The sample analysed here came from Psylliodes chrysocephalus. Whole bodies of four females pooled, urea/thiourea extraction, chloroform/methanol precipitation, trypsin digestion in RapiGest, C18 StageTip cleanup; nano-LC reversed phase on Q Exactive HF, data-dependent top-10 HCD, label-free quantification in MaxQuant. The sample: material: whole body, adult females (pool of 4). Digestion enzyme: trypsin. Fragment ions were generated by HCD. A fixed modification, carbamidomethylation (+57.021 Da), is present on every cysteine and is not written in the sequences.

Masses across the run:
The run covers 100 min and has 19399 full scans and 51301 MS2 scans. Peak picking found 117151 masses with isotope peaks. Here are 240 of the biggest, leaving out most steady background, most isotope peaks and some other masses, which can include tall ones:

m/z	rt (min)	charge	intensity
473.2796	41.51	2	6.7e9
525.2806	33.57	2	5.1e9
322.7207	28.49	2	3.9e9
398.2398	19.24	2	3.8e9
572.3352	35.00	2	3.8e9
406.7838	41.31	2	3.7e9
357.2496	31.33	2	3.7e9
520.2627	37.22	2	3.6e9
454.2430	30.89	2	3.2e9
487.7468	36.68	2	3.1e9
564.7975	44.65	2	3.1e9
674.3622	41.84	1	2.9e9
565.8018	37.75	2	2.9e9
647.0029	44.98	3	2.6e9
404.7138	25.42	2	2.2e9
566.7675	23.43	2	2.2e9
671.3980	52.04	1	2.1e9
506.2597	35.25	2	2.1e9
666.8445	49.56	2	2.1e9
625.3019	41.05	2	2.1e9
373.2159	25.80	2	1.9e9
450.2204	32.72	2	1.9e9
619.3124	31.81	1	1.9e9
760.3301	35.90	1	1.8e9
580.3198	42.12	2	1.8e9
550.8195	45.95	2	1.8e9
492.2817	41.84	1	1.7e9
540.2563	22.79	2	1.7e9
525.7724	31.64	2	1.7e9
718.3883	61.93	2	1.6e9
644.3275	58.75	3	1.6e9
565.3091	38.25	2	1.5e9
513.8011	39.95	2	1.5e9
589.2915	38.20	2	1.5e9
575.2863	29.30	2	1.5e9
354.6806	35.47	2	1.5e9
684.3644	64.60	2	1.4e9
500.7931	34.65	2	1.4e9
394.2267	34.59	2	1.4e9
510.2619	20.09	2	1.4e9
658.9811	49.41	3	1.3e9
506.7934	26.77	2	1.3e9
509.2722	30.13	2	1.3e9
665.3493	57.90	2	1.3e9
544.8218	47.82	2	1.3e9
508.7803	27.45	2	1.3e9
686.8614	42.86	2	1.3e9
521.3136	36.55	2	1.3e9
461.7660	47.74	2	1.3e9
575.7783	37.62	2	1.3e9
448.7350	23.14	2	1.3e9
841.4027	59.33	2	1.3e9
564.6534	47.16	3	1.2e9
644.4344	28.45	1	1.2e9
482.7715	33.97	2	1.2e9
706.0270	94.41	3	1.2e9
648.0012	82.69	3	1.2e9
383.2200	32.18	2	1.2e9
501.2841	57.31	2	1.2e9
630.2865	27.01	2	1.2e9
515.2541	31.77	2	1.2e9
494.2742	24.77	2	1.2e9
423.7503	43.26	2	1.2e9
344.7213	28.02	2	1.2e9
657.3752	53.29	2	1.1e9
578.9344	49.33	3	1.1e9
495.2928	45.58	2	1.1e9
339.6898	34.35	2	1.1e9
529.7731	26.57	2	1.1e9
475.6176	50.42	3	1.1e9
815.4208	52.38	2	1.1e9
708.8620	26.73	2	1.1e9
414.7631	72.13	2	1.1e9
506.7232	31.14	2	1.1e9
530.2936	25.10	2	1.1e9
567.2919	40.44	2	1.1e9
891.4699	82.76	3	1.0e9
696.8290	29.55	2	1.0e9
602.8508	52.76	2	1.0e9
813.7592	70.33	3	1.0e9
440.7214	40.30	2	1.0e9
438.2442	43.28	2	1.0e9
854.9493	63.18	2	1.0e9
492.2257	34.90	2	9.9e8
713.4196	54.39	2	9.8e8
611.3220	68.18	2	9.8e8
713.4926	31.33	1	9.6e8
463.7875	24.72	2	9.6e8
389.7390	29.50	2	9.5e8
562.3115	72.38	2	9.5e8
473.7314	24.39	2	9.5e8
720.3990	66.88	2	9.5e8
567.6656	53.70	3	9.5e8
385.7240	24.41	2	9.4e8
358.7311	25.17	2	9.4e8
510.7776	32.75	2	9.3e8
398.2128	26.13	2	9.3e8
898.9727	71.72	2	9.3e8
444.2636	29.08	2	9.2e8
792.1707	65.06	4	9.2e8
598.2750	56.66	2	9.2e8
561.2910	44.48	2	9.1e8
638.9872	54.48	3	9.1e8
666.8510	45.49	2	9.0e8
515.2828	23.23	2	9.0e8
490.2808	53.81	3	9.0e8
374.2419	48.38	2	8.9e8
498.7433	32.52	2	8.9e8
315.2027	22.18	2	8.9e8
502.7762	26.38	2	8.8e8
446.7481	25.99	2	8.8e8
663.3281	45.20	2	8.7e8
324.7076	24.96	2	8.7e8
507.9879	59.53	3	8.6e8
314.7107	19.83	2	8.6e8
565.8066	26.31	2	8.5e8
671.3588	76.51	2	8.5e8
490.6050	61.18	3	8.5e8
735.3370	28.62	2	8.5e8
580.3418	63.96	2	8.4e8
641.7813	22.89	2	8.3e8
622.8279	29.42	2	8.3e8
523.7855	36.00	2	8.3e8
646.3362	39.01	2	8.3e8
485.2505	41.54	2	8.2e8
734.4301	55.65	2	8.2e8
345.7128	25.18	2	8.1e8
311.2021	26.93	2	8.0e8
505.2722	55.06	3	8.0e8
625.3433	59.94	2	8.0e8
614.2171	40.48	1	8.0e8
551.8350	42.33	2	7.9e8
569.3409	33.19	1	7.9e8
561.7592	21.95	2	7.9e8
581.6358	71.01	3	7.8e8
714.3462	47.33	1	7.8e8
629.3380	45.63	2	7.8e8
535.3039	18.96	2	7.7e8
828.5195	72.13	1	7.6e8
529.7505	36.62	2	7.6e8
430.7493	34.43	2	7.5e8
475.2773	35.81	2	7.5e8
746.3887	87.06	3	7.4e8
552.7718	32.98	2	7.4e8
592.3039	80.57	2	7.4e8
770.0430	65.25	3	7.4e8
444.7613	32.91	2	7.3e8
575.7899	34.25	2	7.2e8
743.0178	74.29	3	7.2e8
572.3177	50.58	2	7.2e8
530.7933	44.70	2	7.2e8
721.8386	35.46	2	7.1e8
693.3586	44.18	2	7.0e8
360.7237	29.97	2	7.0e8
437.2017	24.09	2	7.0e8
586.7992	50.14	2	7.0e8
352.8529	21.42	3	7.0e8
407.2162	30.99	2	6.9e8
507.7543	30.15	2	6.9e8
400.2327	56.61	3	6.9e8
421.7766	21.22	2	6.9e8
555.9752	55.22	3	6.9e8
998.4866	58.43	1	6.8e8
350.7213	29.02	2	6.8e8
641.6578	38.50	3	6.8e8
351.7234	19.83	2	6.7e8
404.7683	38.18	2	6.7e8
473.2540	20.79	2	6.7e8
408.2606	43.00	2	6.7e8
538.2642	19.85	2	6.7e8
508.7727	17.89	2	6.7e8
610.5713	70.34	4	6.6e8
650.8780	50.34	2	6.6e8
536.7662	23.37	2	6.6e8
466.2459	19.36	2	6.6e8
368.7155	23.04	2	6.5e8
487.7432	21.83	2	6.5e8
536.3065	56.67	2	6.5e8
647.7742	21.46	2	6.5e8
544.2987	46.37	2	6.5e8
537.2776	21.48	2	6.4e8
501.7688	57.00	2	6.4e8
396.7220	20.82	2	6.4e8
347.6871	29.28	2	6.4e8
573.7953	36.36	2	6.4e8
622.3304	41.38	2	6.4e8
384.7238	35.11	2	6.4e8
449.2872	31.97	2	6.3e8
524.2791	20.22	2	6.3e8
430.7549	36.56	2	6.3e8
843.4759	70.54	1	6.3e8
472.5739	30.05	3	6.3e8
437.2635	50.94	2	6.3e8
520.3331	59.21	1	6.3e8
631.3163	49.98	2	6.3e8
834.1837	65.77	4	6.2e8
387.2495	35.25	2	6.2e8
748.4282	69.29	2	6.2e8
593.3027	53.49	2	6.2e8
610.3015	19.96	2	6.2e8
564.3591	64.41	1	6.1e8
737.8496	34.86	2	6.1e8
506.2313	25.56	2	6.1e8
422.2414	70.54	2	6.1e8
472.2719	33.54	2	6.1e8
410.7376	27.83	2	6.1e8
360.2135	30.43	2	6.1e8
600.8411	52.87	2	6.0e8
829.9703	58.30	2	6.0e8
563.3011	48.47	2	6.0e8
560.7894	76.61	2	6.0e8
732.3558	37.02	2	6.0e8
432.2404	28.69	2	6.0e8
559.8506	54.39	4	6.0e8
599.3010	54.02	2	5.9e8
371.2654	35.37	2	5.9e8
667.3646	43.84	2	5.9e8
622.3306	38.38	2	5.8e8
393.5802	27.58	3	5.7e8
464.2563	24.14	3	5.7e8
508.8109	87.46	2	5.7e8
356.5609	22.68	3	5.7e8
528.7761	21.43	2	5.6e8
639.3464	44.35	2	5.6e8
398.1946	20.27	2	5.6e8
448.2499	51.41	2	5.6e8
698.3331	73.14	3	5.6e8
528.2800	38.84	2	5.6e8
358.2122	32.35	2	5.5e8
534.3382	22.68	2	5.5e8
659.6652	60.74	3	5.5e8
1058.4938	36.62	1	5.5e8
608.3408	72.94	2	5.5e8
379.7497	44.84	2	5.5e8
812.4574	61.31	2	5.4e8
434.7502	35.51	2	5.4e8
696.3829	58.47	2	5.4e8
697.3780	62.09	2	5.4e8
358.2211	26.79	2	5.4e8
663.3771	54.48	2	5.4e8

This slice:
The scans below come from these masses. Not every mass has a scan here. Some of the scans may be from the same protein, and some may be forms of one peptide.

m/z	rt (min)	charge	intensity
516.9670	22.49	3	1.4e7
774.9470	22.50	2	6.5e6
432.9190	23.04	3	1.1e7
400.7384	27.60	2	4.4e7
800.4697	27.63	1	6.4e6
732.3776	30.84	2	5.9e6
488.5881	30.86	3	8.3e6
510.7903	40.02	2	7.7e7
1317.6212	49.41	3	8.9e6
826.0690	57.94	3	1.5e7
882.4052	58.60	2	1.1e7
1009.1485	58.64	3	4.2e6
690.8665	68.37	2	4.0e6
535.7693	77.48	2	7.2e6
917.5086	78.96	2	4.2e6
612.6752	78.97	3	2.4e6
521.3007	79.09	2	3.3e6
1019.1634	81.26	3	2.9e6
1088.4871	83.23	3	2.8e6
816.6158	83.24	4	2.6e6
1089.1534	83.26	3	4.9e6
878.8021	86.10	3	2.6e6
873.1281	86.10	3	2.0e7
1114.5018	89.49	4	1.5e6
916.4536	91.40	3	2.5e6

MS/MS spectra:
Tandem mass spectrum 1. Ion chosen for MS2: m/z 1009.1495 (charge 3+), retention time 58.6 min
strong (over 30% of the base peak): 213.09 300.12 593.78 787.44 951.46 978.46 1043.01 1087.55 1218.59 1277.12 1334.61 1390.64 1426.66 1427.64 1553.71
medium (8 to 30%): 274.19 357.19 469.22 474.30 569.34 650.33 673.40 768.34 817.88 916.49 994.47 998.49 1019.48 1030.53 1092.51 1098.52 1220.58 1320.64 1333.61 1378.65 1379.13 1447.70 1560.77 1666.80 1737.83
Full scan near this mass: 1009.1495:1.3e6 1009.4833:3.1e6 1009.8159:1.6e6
Interpretation: TAPDSPGWQPHLAIYGDMGNENAQSLVR at M+1, high
Protein: Purple acid phosphatase (PSYICH_LOCUS823, A0A9P0CID5)
Peak assignments:
274.19,y2 +VR
474.30,y4 +SL
673.40,y6 +AQ
787.44,y7 +N
916.49,y8 +E
1030.53,y9 +N
1087.55,y10 +G
1218.59,y11 +M
1333.61,y12 +D
1390.64,y13 +G
1553.71,y14 +Y
1666.80,y15 +I
1737.83,y16 +A
994.47,y18 2+ +HL
1043.01,y19 2+ +P
1277.12,y23 2+
1320.64,y24 2+ +S
1426.66,y26 2+ +PD
1098.52,y20-NH3 2+
213.09,int(PD)
300.12,int(PDS)
469.22,int(PGWQ)
1334.61,y12 isotope

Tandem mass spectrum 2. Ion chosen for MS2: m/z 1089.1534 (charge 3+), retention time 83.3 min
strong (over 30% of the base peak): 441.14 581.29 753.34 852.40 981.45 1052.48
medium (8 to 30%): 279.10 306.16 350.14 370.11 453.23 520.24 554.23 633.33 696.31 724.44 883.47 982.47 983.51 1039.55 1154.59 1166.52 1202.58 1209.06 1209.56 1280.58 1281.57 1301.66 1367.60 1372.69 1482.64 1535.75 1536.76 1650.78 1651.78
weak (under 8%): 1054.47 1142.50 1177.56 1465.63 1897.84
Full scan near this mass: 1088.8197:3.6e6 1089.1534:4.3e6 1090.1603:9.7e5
Interpretation: GLYDAILHVGDFAYDMDSNNAEVGDQFMR at M+2, high
Protein: Purple acid phosphatase (PSYICH_LOCUS823, A0A9P0CID5)
Peak assignments:
306.16,y2 +MR
453.23,y3 +F
581.29,y4 +Q
696.31,y5 +D
753.34,y6 +G
852.40,y7 +V
981.45,y8 +E
1052.48,y9 +A
1166.52,y10 +N
1280.58,y11 +N
1367.60,y12 +S
1482.64,y13 +D
1465.63,y26 2+
520.24,b5
633.33,b6 +I
883.47,b8 +LH
1039.55,b10 +VG
1154.59,b11 +D
1301.66,b12 +F
1372.69,b13 +A
1535.75,b14 +Y
1650.78,b15 +D
279.10,int(YD)
350.14,int(YDA)
1536.76,b14 isotope
1651.78,b15 isotope

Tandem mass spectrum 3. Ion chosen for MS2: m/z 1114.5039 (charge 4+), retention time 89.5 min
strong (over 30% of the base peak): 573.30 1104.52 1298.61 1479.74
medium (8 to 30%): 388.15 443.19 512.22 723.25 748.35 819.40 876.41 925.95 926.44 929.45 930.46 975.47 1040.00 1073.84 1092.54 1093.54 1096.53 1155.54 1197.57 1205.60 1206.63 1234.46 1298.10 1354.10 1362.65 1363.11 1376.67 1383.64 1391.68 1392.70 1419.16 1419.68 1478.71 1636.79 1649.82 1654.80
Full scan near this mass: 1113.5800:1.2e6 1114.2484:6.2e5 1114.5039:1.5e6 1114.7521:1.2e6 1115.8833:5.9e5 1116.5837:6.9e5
Interpretation: DSQGYDGPPGMEPDGIIESNWEEVVDNFDDMNLKEELLR at M+2, fairly high
Protein: Eukaryotic initiation factor 4A (PSYICH_LOCUS13145, A0A9P0GLY0)
Peak assignments:
1636.79,y13
876.41,y14 2+ +D
925.95,y15 2+ +V
975.47,y16 2+ +V
1040.00,y17 2+ +E
1104.52,y18 2+ +E
1197.57,y19 2+ +W
1298.10,y21 2+ +SN
1362.65,y22 2+ +E
1419.16,y23 2+ +I
1073.84,y27 3+
388.15,b4
723.25,b7 +YDG
1234.46,b12
1354.10,y22-NH3 2+
512.22,int(PPGME)

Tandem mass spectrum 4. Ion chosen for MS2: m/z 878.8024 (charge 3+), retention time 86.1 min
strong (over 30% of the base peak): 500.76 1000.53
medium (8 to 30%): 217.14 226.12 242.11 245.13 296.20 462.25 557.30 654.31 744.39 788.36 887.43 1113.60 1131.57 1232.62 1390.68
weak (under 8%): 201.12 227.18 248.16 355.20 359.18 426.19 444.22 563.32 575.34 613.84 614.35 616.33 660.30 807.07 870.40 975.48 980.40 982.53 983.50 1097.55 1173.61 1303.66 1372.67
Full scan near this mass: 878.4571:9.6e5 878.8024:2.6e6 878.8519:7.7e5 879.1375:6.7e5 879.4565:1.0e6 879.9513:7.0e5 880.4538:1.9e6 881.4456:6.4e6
Interpretation: MLNSDVQVILLSATM(ox)PNDVLDVTK at M+2, fairly high
Protein: Eukaryotic initiation factor 4A (PSYICH_LOCUS13145, A0A9P0GLY0)
Peak assignments:
248.16,y2 +TK
462.25,y4 +DV
575.34,y5 +L
500.76,y9 2+
245.13,b2 +ML
359.18,b3 +N
660.30,b6 +SDV
788.36,b7 +Q
887.43,b8 +V
1113.60,b10 +IL
982.53,y9-H2O
870.40,b8-NH3
217.14,a2
201.12,int(LS)
227.18,int(IL)
654.31,int(PNDVLD)

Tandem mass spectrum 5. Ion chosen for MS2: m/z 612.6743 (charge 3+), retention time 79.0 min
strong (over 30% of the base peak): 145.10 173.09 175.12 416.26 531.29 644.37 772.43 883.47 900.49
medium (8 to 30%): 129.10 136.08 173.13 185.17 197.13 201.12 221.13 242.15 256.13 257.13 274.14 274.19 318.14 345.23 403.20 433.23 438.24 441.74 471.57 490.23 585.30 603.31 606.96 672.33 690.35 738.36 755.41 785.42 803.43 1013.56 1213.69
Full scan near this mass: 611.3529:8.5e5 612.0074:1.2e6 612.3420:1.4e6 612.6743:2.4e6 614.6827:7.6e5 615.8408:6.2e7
Interpretation: TATFSISILQQIDAAVR at M+2, high
Protein: Eukaryotic initiation factor 4A (PSYICH_LOCUS13145, A0A9P0GLY0)
Peak assignments:
175.12,y1 +R
274.19,y2 +V
345.23,y3 +A
416.26,y4 +A
531.29,y5 +D
644.37,y6 +I
772.43,y7 +Q
900.49,y8 +Q
1013.56,y9 +L
1213.69,y11 +SI
173.09,b2 +TA
274.14,b3 +T
755.41,y7-NH3
883.47,y8-NH3
441.74,y8-H2O 2+
256.13,b3-H2O
403.20,b4-H2O
490.23,b5-H2O
603.31,b6-H2O
690.35,b7-H2O
803.43,b8-H2O
145.10,a2
173.13,int(SI-CO)
201.12,int(SI)
242.15,int(LQ)
257.13,int(QQ)

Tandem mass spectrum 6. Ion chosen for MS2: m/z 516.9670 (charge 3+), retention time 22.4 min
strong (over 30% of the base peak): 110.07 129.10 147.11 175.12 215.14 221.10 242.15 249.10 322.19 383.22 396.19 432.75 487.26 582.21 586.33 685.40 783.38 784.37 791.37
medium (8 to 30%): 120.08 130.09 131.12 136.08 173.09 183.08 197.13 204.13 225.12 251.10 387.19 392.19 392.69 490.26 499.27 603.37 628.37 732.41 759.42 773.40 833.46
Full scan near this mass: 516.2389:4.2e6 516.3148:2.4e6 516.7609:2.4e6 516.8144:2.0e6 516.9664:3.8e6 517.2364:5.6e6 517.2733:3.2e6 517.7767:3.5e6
Interpretation: KLETGVHVVVGTPGR, fairly high
Protein: Eukaryotic initiation factor 4A (PSYICH_LOCUS13145, A0A9P0GLY0)
Peak assignments:
175.12,y1 +R
487.26,y5
586.33,y6 +V
685.40,y7 +V
628.37,b6
383.22,b7 2+ +H
432.75,b8 2+ +V
110.07,Imm-H

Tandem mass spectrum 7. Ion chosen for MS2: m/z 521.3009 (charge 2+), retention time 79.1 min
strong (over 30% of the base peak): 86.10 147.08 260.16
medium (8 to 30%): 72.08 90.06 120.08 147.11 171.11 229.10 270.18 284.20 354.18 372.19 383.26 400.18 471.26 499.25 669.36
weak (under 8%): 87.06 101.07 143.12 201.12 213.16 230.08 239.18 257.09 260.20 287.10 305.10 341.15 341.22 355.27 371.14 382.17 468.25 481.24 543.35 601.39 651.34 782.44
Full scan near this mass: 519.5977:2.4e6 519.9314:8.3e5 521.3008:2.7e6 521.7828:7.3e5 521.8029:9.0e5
Interpretation: GGDGLVIGIIGA, high
Protein: Sushi domain-containing protein (PSYICH_LOCUS70, A0A9P0CID1)
Peak assignments:
90.06,y1 +A
147.08,y2 +G
260.16,y3 +I
543.35,y6 +IGI
230.08,b3 +GGD
287.10,b4 +G
400.18,b5 +L
499.25,b6 +V
669.36,b8 +IG
782.44,b9 +I
382.17,b5-H2O
481.24,b6-H2O
651.34,b8-H2O
87.06,a2
372.19,a5
471.26,a6
143.12,int(GL-CO)
171.11,int(GL)
213.16,int(LV)
270.18,int(GLV)
284.20,int(IGI)
341.22,int(GIIG)
383.26,int(GLVI)
72.08,Imm-V
86.10,Imm-L/I

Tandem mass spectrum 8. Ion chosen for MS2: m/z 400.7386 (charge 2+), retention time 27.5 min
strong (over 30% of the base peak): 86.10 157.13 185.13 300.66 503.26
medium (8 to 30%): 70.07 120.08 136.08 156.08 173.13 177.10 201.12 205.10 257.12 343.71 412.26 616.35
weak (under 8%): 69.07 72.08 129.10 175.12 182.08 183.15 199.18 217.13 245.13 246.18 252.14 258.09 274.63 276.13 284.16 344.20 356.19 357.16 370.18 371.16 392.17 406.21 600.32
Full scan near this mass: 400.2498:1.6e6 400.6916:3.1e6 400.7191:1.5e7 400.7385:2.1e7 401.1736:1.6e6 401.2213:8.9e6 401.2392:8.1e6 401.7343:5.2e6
Interpretation: AIIPCVK, fairly high
Protein: Eukaryotic initiation factor 4A (PSYICH_LOCUS13145, A0A9P0GLY0)
Peak assignments:
246.18,y2 +VK
406.21,y3 +C
503.26,y4 +P
252.14,y4 2+
616.35,y5 +I
185.13,b2 +AI
129.10,y1-H2O
157.13,a2
258.09,int(PC)
357.16,int(PCV)
70.07,Imm-P
72.08,Imm-V
86.10,Imm-L/I

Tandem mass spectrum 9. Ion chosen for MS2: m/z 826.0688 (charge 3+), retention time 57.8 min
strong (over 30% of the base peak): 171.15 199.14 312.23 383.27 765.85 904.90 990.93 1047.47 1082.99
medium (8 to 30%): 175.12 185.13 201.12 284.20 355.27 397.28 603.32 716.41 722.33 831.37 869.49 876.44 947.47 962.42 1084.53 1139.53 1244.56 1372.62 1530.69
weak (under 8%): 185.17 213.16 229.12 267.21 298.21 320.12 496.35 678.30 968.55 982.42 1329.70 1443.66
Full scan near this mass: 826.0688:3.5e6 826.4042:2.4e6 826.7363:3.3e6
Interpretation: VVIALGDFMSAQCHACIGGTNVR, high
Protein: Eukaryotic initiation factor 4A (PSYICH_LOCUS13145, A0A9P0GLY0)
Peak assignments:
175.12,y1 +R
603.32,y6
716.41,y7 +I
876.44,y8 +C
947.47,y9 +A
1084.53,y10 +H
1244.56,y11 +C
1372.62,y12 +Q
1443.66,y13 +A
722.33,y13 2+
1530.69,y14 +S
765.85,y14 2+
831.37,y15 2+ +M
904.90,y16 2+ +F
962.42,y17 2+ +D
990.93,y18 2+ +G
1047.47,y19 2+ +L
1082.99,y20 2+ +A
1139.53,y21 2+ +I
199.14,b2 +VV
312.23,b3 +I
383.27,b4 +A
496.35,b5 +L
678.30,y12-NH3 2+
982.42,y18-NH3 2+
171.15,a2
355.27,a4
185.13,int(IA)
185.17,int(VI-CO)
213.16,int(VI)
284.20,int(VIA)
298.21,int(IAL)
320.12,int(GDF)
397.28,int(VIAL)

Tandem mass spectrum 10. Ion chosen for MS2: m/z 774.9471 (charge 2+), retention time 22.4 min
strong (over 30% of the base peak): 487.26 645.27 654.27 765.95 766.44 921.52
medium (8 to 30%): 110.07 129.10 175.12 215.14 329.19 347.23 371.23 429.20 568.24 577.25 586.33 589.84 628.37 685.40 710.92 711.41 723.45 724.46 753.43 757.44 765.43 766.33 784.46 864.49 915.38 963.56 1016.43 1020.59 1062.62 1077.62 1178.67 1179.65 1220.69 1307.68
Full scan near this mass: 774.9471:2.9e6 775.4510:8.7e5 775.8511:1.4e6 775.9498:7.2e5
Same neutral mass as scan 6, at another charge and at about the same time. The peaks in common include scan 6's b6, y1, y5, y6 and y7.
Interpretation: KLETGVHVVVGTPGR, high
Protein: Eukaryotic initiation factor 4A (PSYICH_LOCUS13145, A0A9P0GLY0)
Peak assignments:
175.12,y1 +R
329.19,y3 +PG
487.26,y5 +GT
586.33,y6 +V
685.40,y7 +V
784.46,y8 +V
921.52,y9 +H
1020.59,y10 +V
1077.62,y11 +G
1178.67,y12 +T
589.84,y12 2+
371.23,b3 +KLE
628.37,b6 +TGV
765.43,b7 +H
864.49,b8 +V
963.56,b9 +V
1062.62,b10 +V
1220.69,b12 +GT
765.95,precursor-H2O 2+
766.44,precursor-NH3 2+
110.07,Imm-H

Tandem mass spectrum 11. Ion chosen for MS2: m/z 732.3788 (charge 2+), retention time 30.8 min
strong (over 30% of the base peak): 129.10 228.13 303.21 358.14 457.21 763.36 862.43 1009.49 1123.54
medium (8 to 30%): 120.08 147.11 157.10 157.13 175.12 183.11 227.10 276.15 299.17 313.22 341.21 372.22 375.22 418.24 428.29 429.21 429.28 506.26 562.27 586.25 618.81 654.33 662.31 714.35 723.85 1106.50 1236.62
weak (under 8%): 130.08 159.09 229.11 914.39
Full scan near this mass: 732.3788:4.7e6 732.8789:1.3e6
Interpretation: GVAINFVTEDDKR, high
Protein: Eukaryotic initiation factor 4A (PSYICH_LOCUS13145, A0A9P0GLY0)
Peak assignments:
175.12,y1 +R
303.21,y2 +K
418.24,y3 +D
662.31,y5 +ED
763.36,y6 +T
862.43,y7 +V
1009.49,y8 +F
1123.54,y9 +N
562.27,y9 2+
1236.62,y10 +I
618.81,y10 2+
654.33,y11 2+ +A
157.10,b2 +GV
228.13,b3 +A
341.21,b4 +I
1106.50,y9-NH3
129.10,a2
313.22,a4
299.17,int(AIN)
120.08,Imm-F

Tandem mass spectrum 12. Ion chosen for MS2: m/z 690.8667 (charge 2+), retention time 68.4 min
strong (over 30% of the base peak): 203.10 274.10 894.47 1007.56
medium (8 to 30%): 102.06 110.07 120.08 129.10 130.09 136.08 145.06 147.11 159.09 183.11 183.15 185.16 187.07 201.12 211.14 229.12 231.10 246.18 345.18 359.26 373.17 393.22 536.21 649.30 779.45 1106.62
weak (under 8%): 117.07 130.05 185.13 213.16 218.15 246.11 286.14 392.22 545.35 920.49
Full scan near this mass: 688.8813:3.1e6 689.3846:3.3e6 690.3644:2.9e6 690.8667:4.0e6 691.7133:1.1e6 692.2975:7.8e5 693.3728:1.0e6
Interpretation: SGEVIDSFWIVK at M+1, high
Protein: Purple acid phosphatase (PSYICH_LOCUS823, A0A9P0CID5)
Peak assignments:
147.11,y1 +K
246.18,y2 +V
359.26,y3 +I
545.35,y4 +W
779.45,y6 +SF
894.47,y7 +D
1007.56,y8 +I
1106.62,y9 +V
145.06,b2 +SG
274.10,b3 +E
373.17,b4 +V
129.10,y1-H2O
130.09,y1-NH3
117.07,a2
246.11,a3
345.18,a4
185.16,int(VI-CO)
187.07,int(GE)
201.12,int(EV-CO)
213.16,int(VI)
229.12,int(EV)
286.14,int(GEV)
536.21,int(DSFW)
102.06,Imm-E
120.08,Imm-F
159.09,Imm-W

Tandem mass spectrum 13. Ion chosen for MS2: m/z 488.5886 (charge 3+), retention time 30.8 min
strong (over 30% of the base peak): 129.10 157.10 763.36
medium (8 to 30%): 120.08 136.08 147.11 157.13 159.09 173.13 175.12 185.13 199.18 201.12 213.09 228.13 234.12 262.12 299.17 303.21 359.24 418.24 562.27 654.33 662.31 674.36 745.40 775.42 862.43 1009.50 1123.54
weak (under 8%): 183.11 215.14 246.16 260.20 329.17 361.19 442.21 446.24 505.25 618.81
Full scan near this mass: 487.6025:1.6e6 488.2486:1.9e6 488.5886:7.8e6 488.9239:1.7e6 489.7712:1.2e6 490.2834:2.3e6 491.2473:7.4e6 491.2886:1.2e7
The same neutral mass as scan 11, at another charge and at about the same time. Recurring here: that scan's y5, y6, y7, y8, y9, y9 2+, y10 2+ and y11 2+.
Interpretation: GVAINFVTEDDKR, high
Protein: Eukaryotic initiation factor 4A (PSYICH_LOCUS13145, A0A9P0GLY0)
Peak assignments:
175.12,y1 +R
303.21,y2 +K
418.24,y3 +D
662.31,y5 +ED
763.36,y6 +T
862.43,y7 +V
1009.50,y8 +F
505.25,y8 2+
1123.54,y9 +N
562.27,y9 2+
618.81,y10 2+ +I
654.33,y11 2+ +A
157.10,b2 +GV
228.13,b3 +A
129.10,a2
157.13,int(AI-CO)
173.13,int(VT-CO)
183.11,int(VT-H2O)
185.13,int(AI)
201.12,int(VT)
234.12,int(NF-CO)
262.12,int(NF)
299.17,int(AIN)
361.19,int(NFV)
446.24,int(AINF)
120.08,Imm-F

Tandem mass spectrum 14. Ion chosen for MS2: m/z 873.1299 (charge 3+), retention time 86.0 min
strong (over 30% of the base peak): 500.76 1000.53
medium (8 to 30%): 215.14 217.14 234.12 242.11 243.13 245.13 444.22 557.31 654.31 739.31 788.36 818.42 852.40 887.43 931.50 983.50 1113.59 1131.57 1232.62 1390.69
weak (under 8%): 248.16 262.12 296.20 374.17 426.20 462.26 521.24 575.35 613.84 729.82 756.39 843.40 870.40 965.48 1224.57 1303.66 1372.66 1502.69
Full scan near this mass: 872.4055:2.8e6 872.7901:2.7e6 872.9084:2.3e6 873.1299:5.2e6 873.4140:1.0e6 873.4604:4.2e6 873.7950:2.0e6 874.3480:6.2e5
Interpretation: MLNSDVQVILLSATMPNDVLDVTK at M+1, high
Protein: Eukaryotic initiation factor 4A (PSYICH_LOCUS13145, A0A9P0GLY0)
Peak assignments:
248.16,y2 +TK
462.26,y4 +DV
575.35,y5 +L
500.76,y9 2+
1131.57,y10 +M
1232.62,y11 +T
1303.66,y12 +A
1390.69,y13 +S
245.13,b2 +ML
788.36,b7
887.43,b8 +V
1113.59,b10 +IL
870.40,b8-NH3
983.50,b9-NH3
217.14,a2
426.20,int(PNDV)
654.31,int(PNDVLD)

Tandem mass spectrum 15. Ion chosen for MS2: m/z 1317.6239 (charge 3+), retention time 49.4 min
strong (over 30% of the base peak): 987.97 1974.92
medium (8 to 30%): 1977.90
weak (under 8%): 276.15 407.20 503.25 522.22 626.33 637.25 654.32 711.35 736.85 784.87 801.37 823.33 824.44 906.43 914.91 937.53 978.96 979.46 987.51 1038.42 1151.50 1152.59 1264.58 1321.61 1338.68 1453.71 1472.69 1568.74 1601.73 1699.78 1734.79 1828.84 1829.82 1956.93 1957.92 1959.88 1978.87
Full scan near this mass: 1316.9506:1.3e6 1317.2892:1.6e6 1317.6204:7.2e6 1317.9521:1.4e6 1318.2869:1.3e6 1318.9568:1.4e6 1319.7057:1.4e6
Interpretation: unassigned

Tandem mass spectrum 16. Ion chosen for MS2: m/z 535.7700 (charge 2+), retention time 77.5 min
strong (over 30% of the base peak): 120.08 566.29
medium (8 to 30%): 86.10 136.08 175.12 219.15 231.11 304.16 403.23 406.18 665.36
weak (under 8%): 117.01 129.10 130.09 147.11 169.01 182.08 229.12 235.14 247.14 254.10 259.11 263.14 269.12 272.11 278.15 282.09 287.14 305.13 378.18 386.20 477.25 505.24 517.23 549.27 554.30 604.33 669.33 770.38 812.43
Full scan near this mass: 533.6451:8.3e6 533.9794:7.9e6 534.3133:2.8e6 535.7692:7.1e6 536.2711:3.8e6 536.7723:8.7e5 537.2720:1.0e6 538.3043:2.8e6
Interpretation: (pyro)-QFFVYVER, high
Protein: Eukaryotic initiation factor 4A (PSYICH_LOCUS13145, A0A9P0GLY0)
Peak assignments:
175.12,y1 +R
304.16,y2 +E
403.23,y3 +V
566.29,y4 +Y
665.36,y5 +V
812.43,y6 +F
259.11,b2 +(pyro)-QF
406.18,b3 +F
505.24,b4 +V
287.14,y2-NH3
386.20,y3-NH3
549.27,y4-NH3
231.11,a2
378.18,a3
477.25,a4
219.15,int(FV-CO)
229.12,int(VE)
235.14,int(VY-CO)
247.14,int(FV)
263.14,int(VY)
120.08,Imm-F
136.08,Imm-Y

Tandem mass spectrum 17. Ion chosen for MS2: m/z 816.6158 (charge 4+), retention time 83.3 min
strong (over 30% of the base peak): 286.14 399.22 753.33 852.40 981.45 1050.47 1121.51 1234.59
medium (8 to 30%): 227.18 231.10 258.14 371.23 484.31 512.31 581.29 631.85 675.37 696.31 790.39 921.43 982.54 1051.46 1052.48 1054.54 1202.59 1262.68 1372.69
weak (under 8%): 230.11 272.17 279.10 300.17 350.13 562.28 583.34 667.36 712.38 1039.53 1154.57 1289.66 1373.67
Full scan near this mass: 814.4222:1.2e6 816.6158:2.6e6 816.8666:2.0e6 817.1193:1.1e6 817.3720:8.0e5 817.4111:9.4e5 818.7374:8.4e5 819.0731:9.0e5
Interpretation: GLYDAILHVGDFAYDMDSNNAEVGDQFMR, fairly high
Protein: Purple acid phosphatase (PSYICH_LOCUS823, A0A9P0CID5)
Peak assignments:
581.29,y4
696.31,y5 +D
753.33,y6 +G
852.40,y7 +V
981.45,y8 +E
1052.48,y9 +A
982.54,b9
1372.69,b13
286.14,int(EVG)
350.13,int(YDA)

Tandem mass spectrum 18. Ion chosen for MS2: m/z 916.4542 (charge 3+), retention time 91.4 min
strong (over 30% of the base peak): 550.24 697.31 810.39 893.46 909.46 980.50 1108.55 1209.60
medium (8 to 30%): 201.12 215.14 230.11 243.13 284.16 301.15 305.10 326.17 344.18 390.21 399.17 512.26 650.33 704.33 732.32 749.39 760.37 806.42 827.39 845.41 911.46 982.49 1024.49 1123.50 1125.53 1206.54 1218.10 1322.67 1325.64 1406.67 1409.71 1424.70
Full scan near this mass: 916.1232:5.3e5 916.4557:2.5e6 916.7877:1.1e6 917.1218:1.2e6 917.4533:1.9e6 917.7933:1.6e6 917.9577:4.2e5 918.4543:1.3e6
Interpretation: LETLCDLYDTLSITQAVIFCNTR at M+1, high
Protein: Eukaryotic initiation factor 4A (PSYICH_LOCUS13145, A0A9P0GLY0)
Peak assignments:
390.21,y3 +NTR
550.24,y4 +C
697.31,y5 +F
810.39,y6 +I
909.46,y7 +V
980.50,y8 +A
1108.55,y9 +Q
1209.60,y10 +T
1409.71,y12 +SI
243.13,b2 +LE
344.18,b3 +T
732.32,b6 +LCD
845.41,b7 +L
1123.50,b9 +YD
326.17,b3-H2O
827.39,b7-H2O
1206.54,b10-H2O
215.14,a2
704.33,a6
201.12,int(LS)
230.11,int(TQ)
301.15,int(TQA)

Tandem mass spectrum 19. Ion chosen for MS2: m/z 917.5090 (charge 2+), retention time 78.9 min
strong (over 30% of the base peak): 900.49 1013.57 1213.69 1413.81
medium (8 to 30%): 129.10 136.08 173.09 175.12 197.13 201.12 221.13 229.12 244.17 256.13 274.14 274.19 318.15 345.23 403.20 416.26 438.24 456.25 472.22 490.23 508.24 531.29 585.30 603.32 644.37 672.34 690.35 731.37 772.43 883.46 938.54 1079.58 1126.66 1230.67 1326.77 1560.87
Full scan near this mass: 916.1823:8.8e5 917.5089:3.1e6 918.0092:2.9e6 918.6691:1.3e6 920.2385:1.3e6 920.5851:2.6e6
Interpretation: TATFSISILQQIDAAVR, high
Protein: Eukaryotic initiation factor 4A (PSYICH_LOCUS13145, A0A9P0GLY0)
Peak assignments:
175.12,y1 +R
274.19,y2 +V
345.23,y3 +A
416.26,y4 +A
531.29,y5 +D
644.37,y6 +I
772.43,y7 +Q
900.49,y8 +Q
1013.57,y9 +L
1126.66,y10 +I
1213.69,y11 +S
1326.77,y12 +I
1413.81,y13 +S
1560.87,y14 +F
173.09,b2 +TA
274.14,b3 +T
508.24,b5 +FS
883.46,y8-NH3
256.13,b3-H2O
403.20,b4-H2O
490.23,b5-H2O
603.32,b6-H2O
690.35,b7-H2O
201.12,int(SI)
229.12,int(ID)

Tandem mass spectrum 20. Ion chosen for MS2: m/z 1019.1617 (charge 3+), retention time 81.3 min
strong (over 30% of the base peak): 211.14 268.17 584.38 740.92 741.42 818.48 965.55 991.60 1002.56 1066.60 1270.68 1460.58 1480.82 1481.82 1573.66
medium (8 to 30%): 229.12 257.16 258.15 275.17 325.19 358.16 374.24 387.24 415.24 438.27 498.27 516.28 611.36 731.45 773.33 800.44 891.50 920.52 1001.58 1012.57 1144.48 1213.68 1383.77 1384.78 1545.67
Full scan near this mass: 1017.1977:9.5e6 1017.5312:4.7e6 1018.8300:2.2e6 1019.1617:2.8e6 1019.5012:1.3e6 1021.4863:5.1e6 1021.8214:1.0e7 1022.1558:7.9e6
Interpretation: unassigned

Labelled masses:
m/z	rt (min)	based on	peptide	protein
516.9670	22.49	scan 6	KLETGVHVVVGTPGR	Eukaryotic initiation factor 4A (A0A9P0GLY0)
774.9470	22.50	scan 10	KLETGVHVVVGTPGR	Eukaryotic initiation factor 4A (A0A9P0GLY0)
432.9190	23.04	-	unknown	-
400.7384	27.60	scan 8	AIIPCVK	Eukaryotic initiation factor 4A (A0A9P0GLY0)
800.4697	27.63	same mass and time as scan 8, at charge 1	AIIPCVK	Eukaryotic initiation factor 4A (A0A9P0GLY0)
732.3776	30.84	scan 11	GVAINFVTEDDKR	Eukaryotic initiation factor 4A (A0A9P0GLY0)
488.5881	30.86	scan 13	GVAINFVTEDDKR	Eukaryotic initiation factor 4A (A0A9P0GLY0)
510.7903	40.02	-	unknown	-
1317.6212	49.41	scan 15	unknown	-
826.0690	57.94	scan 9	VVIALGDFMSAQCHACIGGTNVR	Eukaryotic initiation factor 4A (A0A9P0GLY0)
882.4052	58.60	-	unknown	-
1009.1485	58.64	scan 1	TAPDSPGWQPHLAIYGDMGNENAQSLVR at M+1	Purple acid phosphatase (A0A9P0CID5)
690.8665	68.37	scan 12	SGEVIDSFWIVK at M+1	Purple acid phosphatase (A0A9P0CID5)
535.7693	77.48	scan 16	(pyro)-QFFVYVER	Eukaryotic initiation factor 4A (A0A9P0GLY0)
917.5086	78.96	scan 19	TATFSISILQQIDAAVR	Eukaryotic initiation factor 4A (A0A9P0GLY0)
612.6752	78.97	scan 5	TATFSISILQQIDAAVR at M+2	Eukaryotic initiation factor 4A (A0A9P0GLY0)
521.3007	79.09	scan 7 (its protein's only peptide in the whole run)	GGDGLVIGIIGA	Sushi domain-containing protein (A0A9P0CID1) (rests on one peptide)
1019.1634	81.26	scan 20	unknown	-
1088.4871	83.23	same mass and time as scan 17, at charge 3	GLYDAILHVGDFAYDMDSNNAEVGDQFMR	Purple acid phosphatase (A0A9P0CID5)
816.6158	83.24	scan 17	GLYDAILHVGDFAYDMDSNNAEVGDQFMR	Purple acid phosphatase (A0A9P0CID5)
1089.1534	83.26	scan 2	GLYDAILHVGDFAYDMDSNNAEVGDQFMR at M+2	Purple acid phosphatase (A0A9P0CID5)
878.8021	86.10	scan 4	MLNSDVQVILLSATM(ox)PNDVLDVTK at M+2	Eukaryotic initiation factor 4A (A0A9P0GLY0)
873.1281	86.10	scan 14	MLNSDVQVILLSATMPNDVLDVTK at M+1	Eukaryotic initiation factor 4A (A0A9P0GLY0)
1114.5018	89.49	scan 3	DSQGYDGPPGMEPDGIIESNWEEVVDNFDDMNLKEELLR at M+2	Eukaryotic initiation factor 4A (A0A9P0GLY0)
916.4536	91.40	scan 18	LETLCDLYDTLSITQAVIFCNTR at M+1	Eukaryotic initiation factor 4A (A0A9P0GLY0)

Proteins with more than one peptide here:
- Scans 1, 2, 12 and 17: 3 peptides of Purple acid phosphatase (PSYICH_LOCUS823, A0A9P0CID5). These scans cover residues 117-144, 152-180 and 413-424 of its 450 residues.
- Scans 3, 4, 5, 6, 8, 9, 10, 11, 13, 14, 16, 18 and 19: 9 peptides of Eukaryotic initiation factor 4A (PSYICH_LOCUS13145, A0A9P0GLY0). These scans cover residues 22-60, 77-83, 98-114, 134-156, 161-175, 216-239, 262-269, 274-296 and 384-396 of its 420 residues.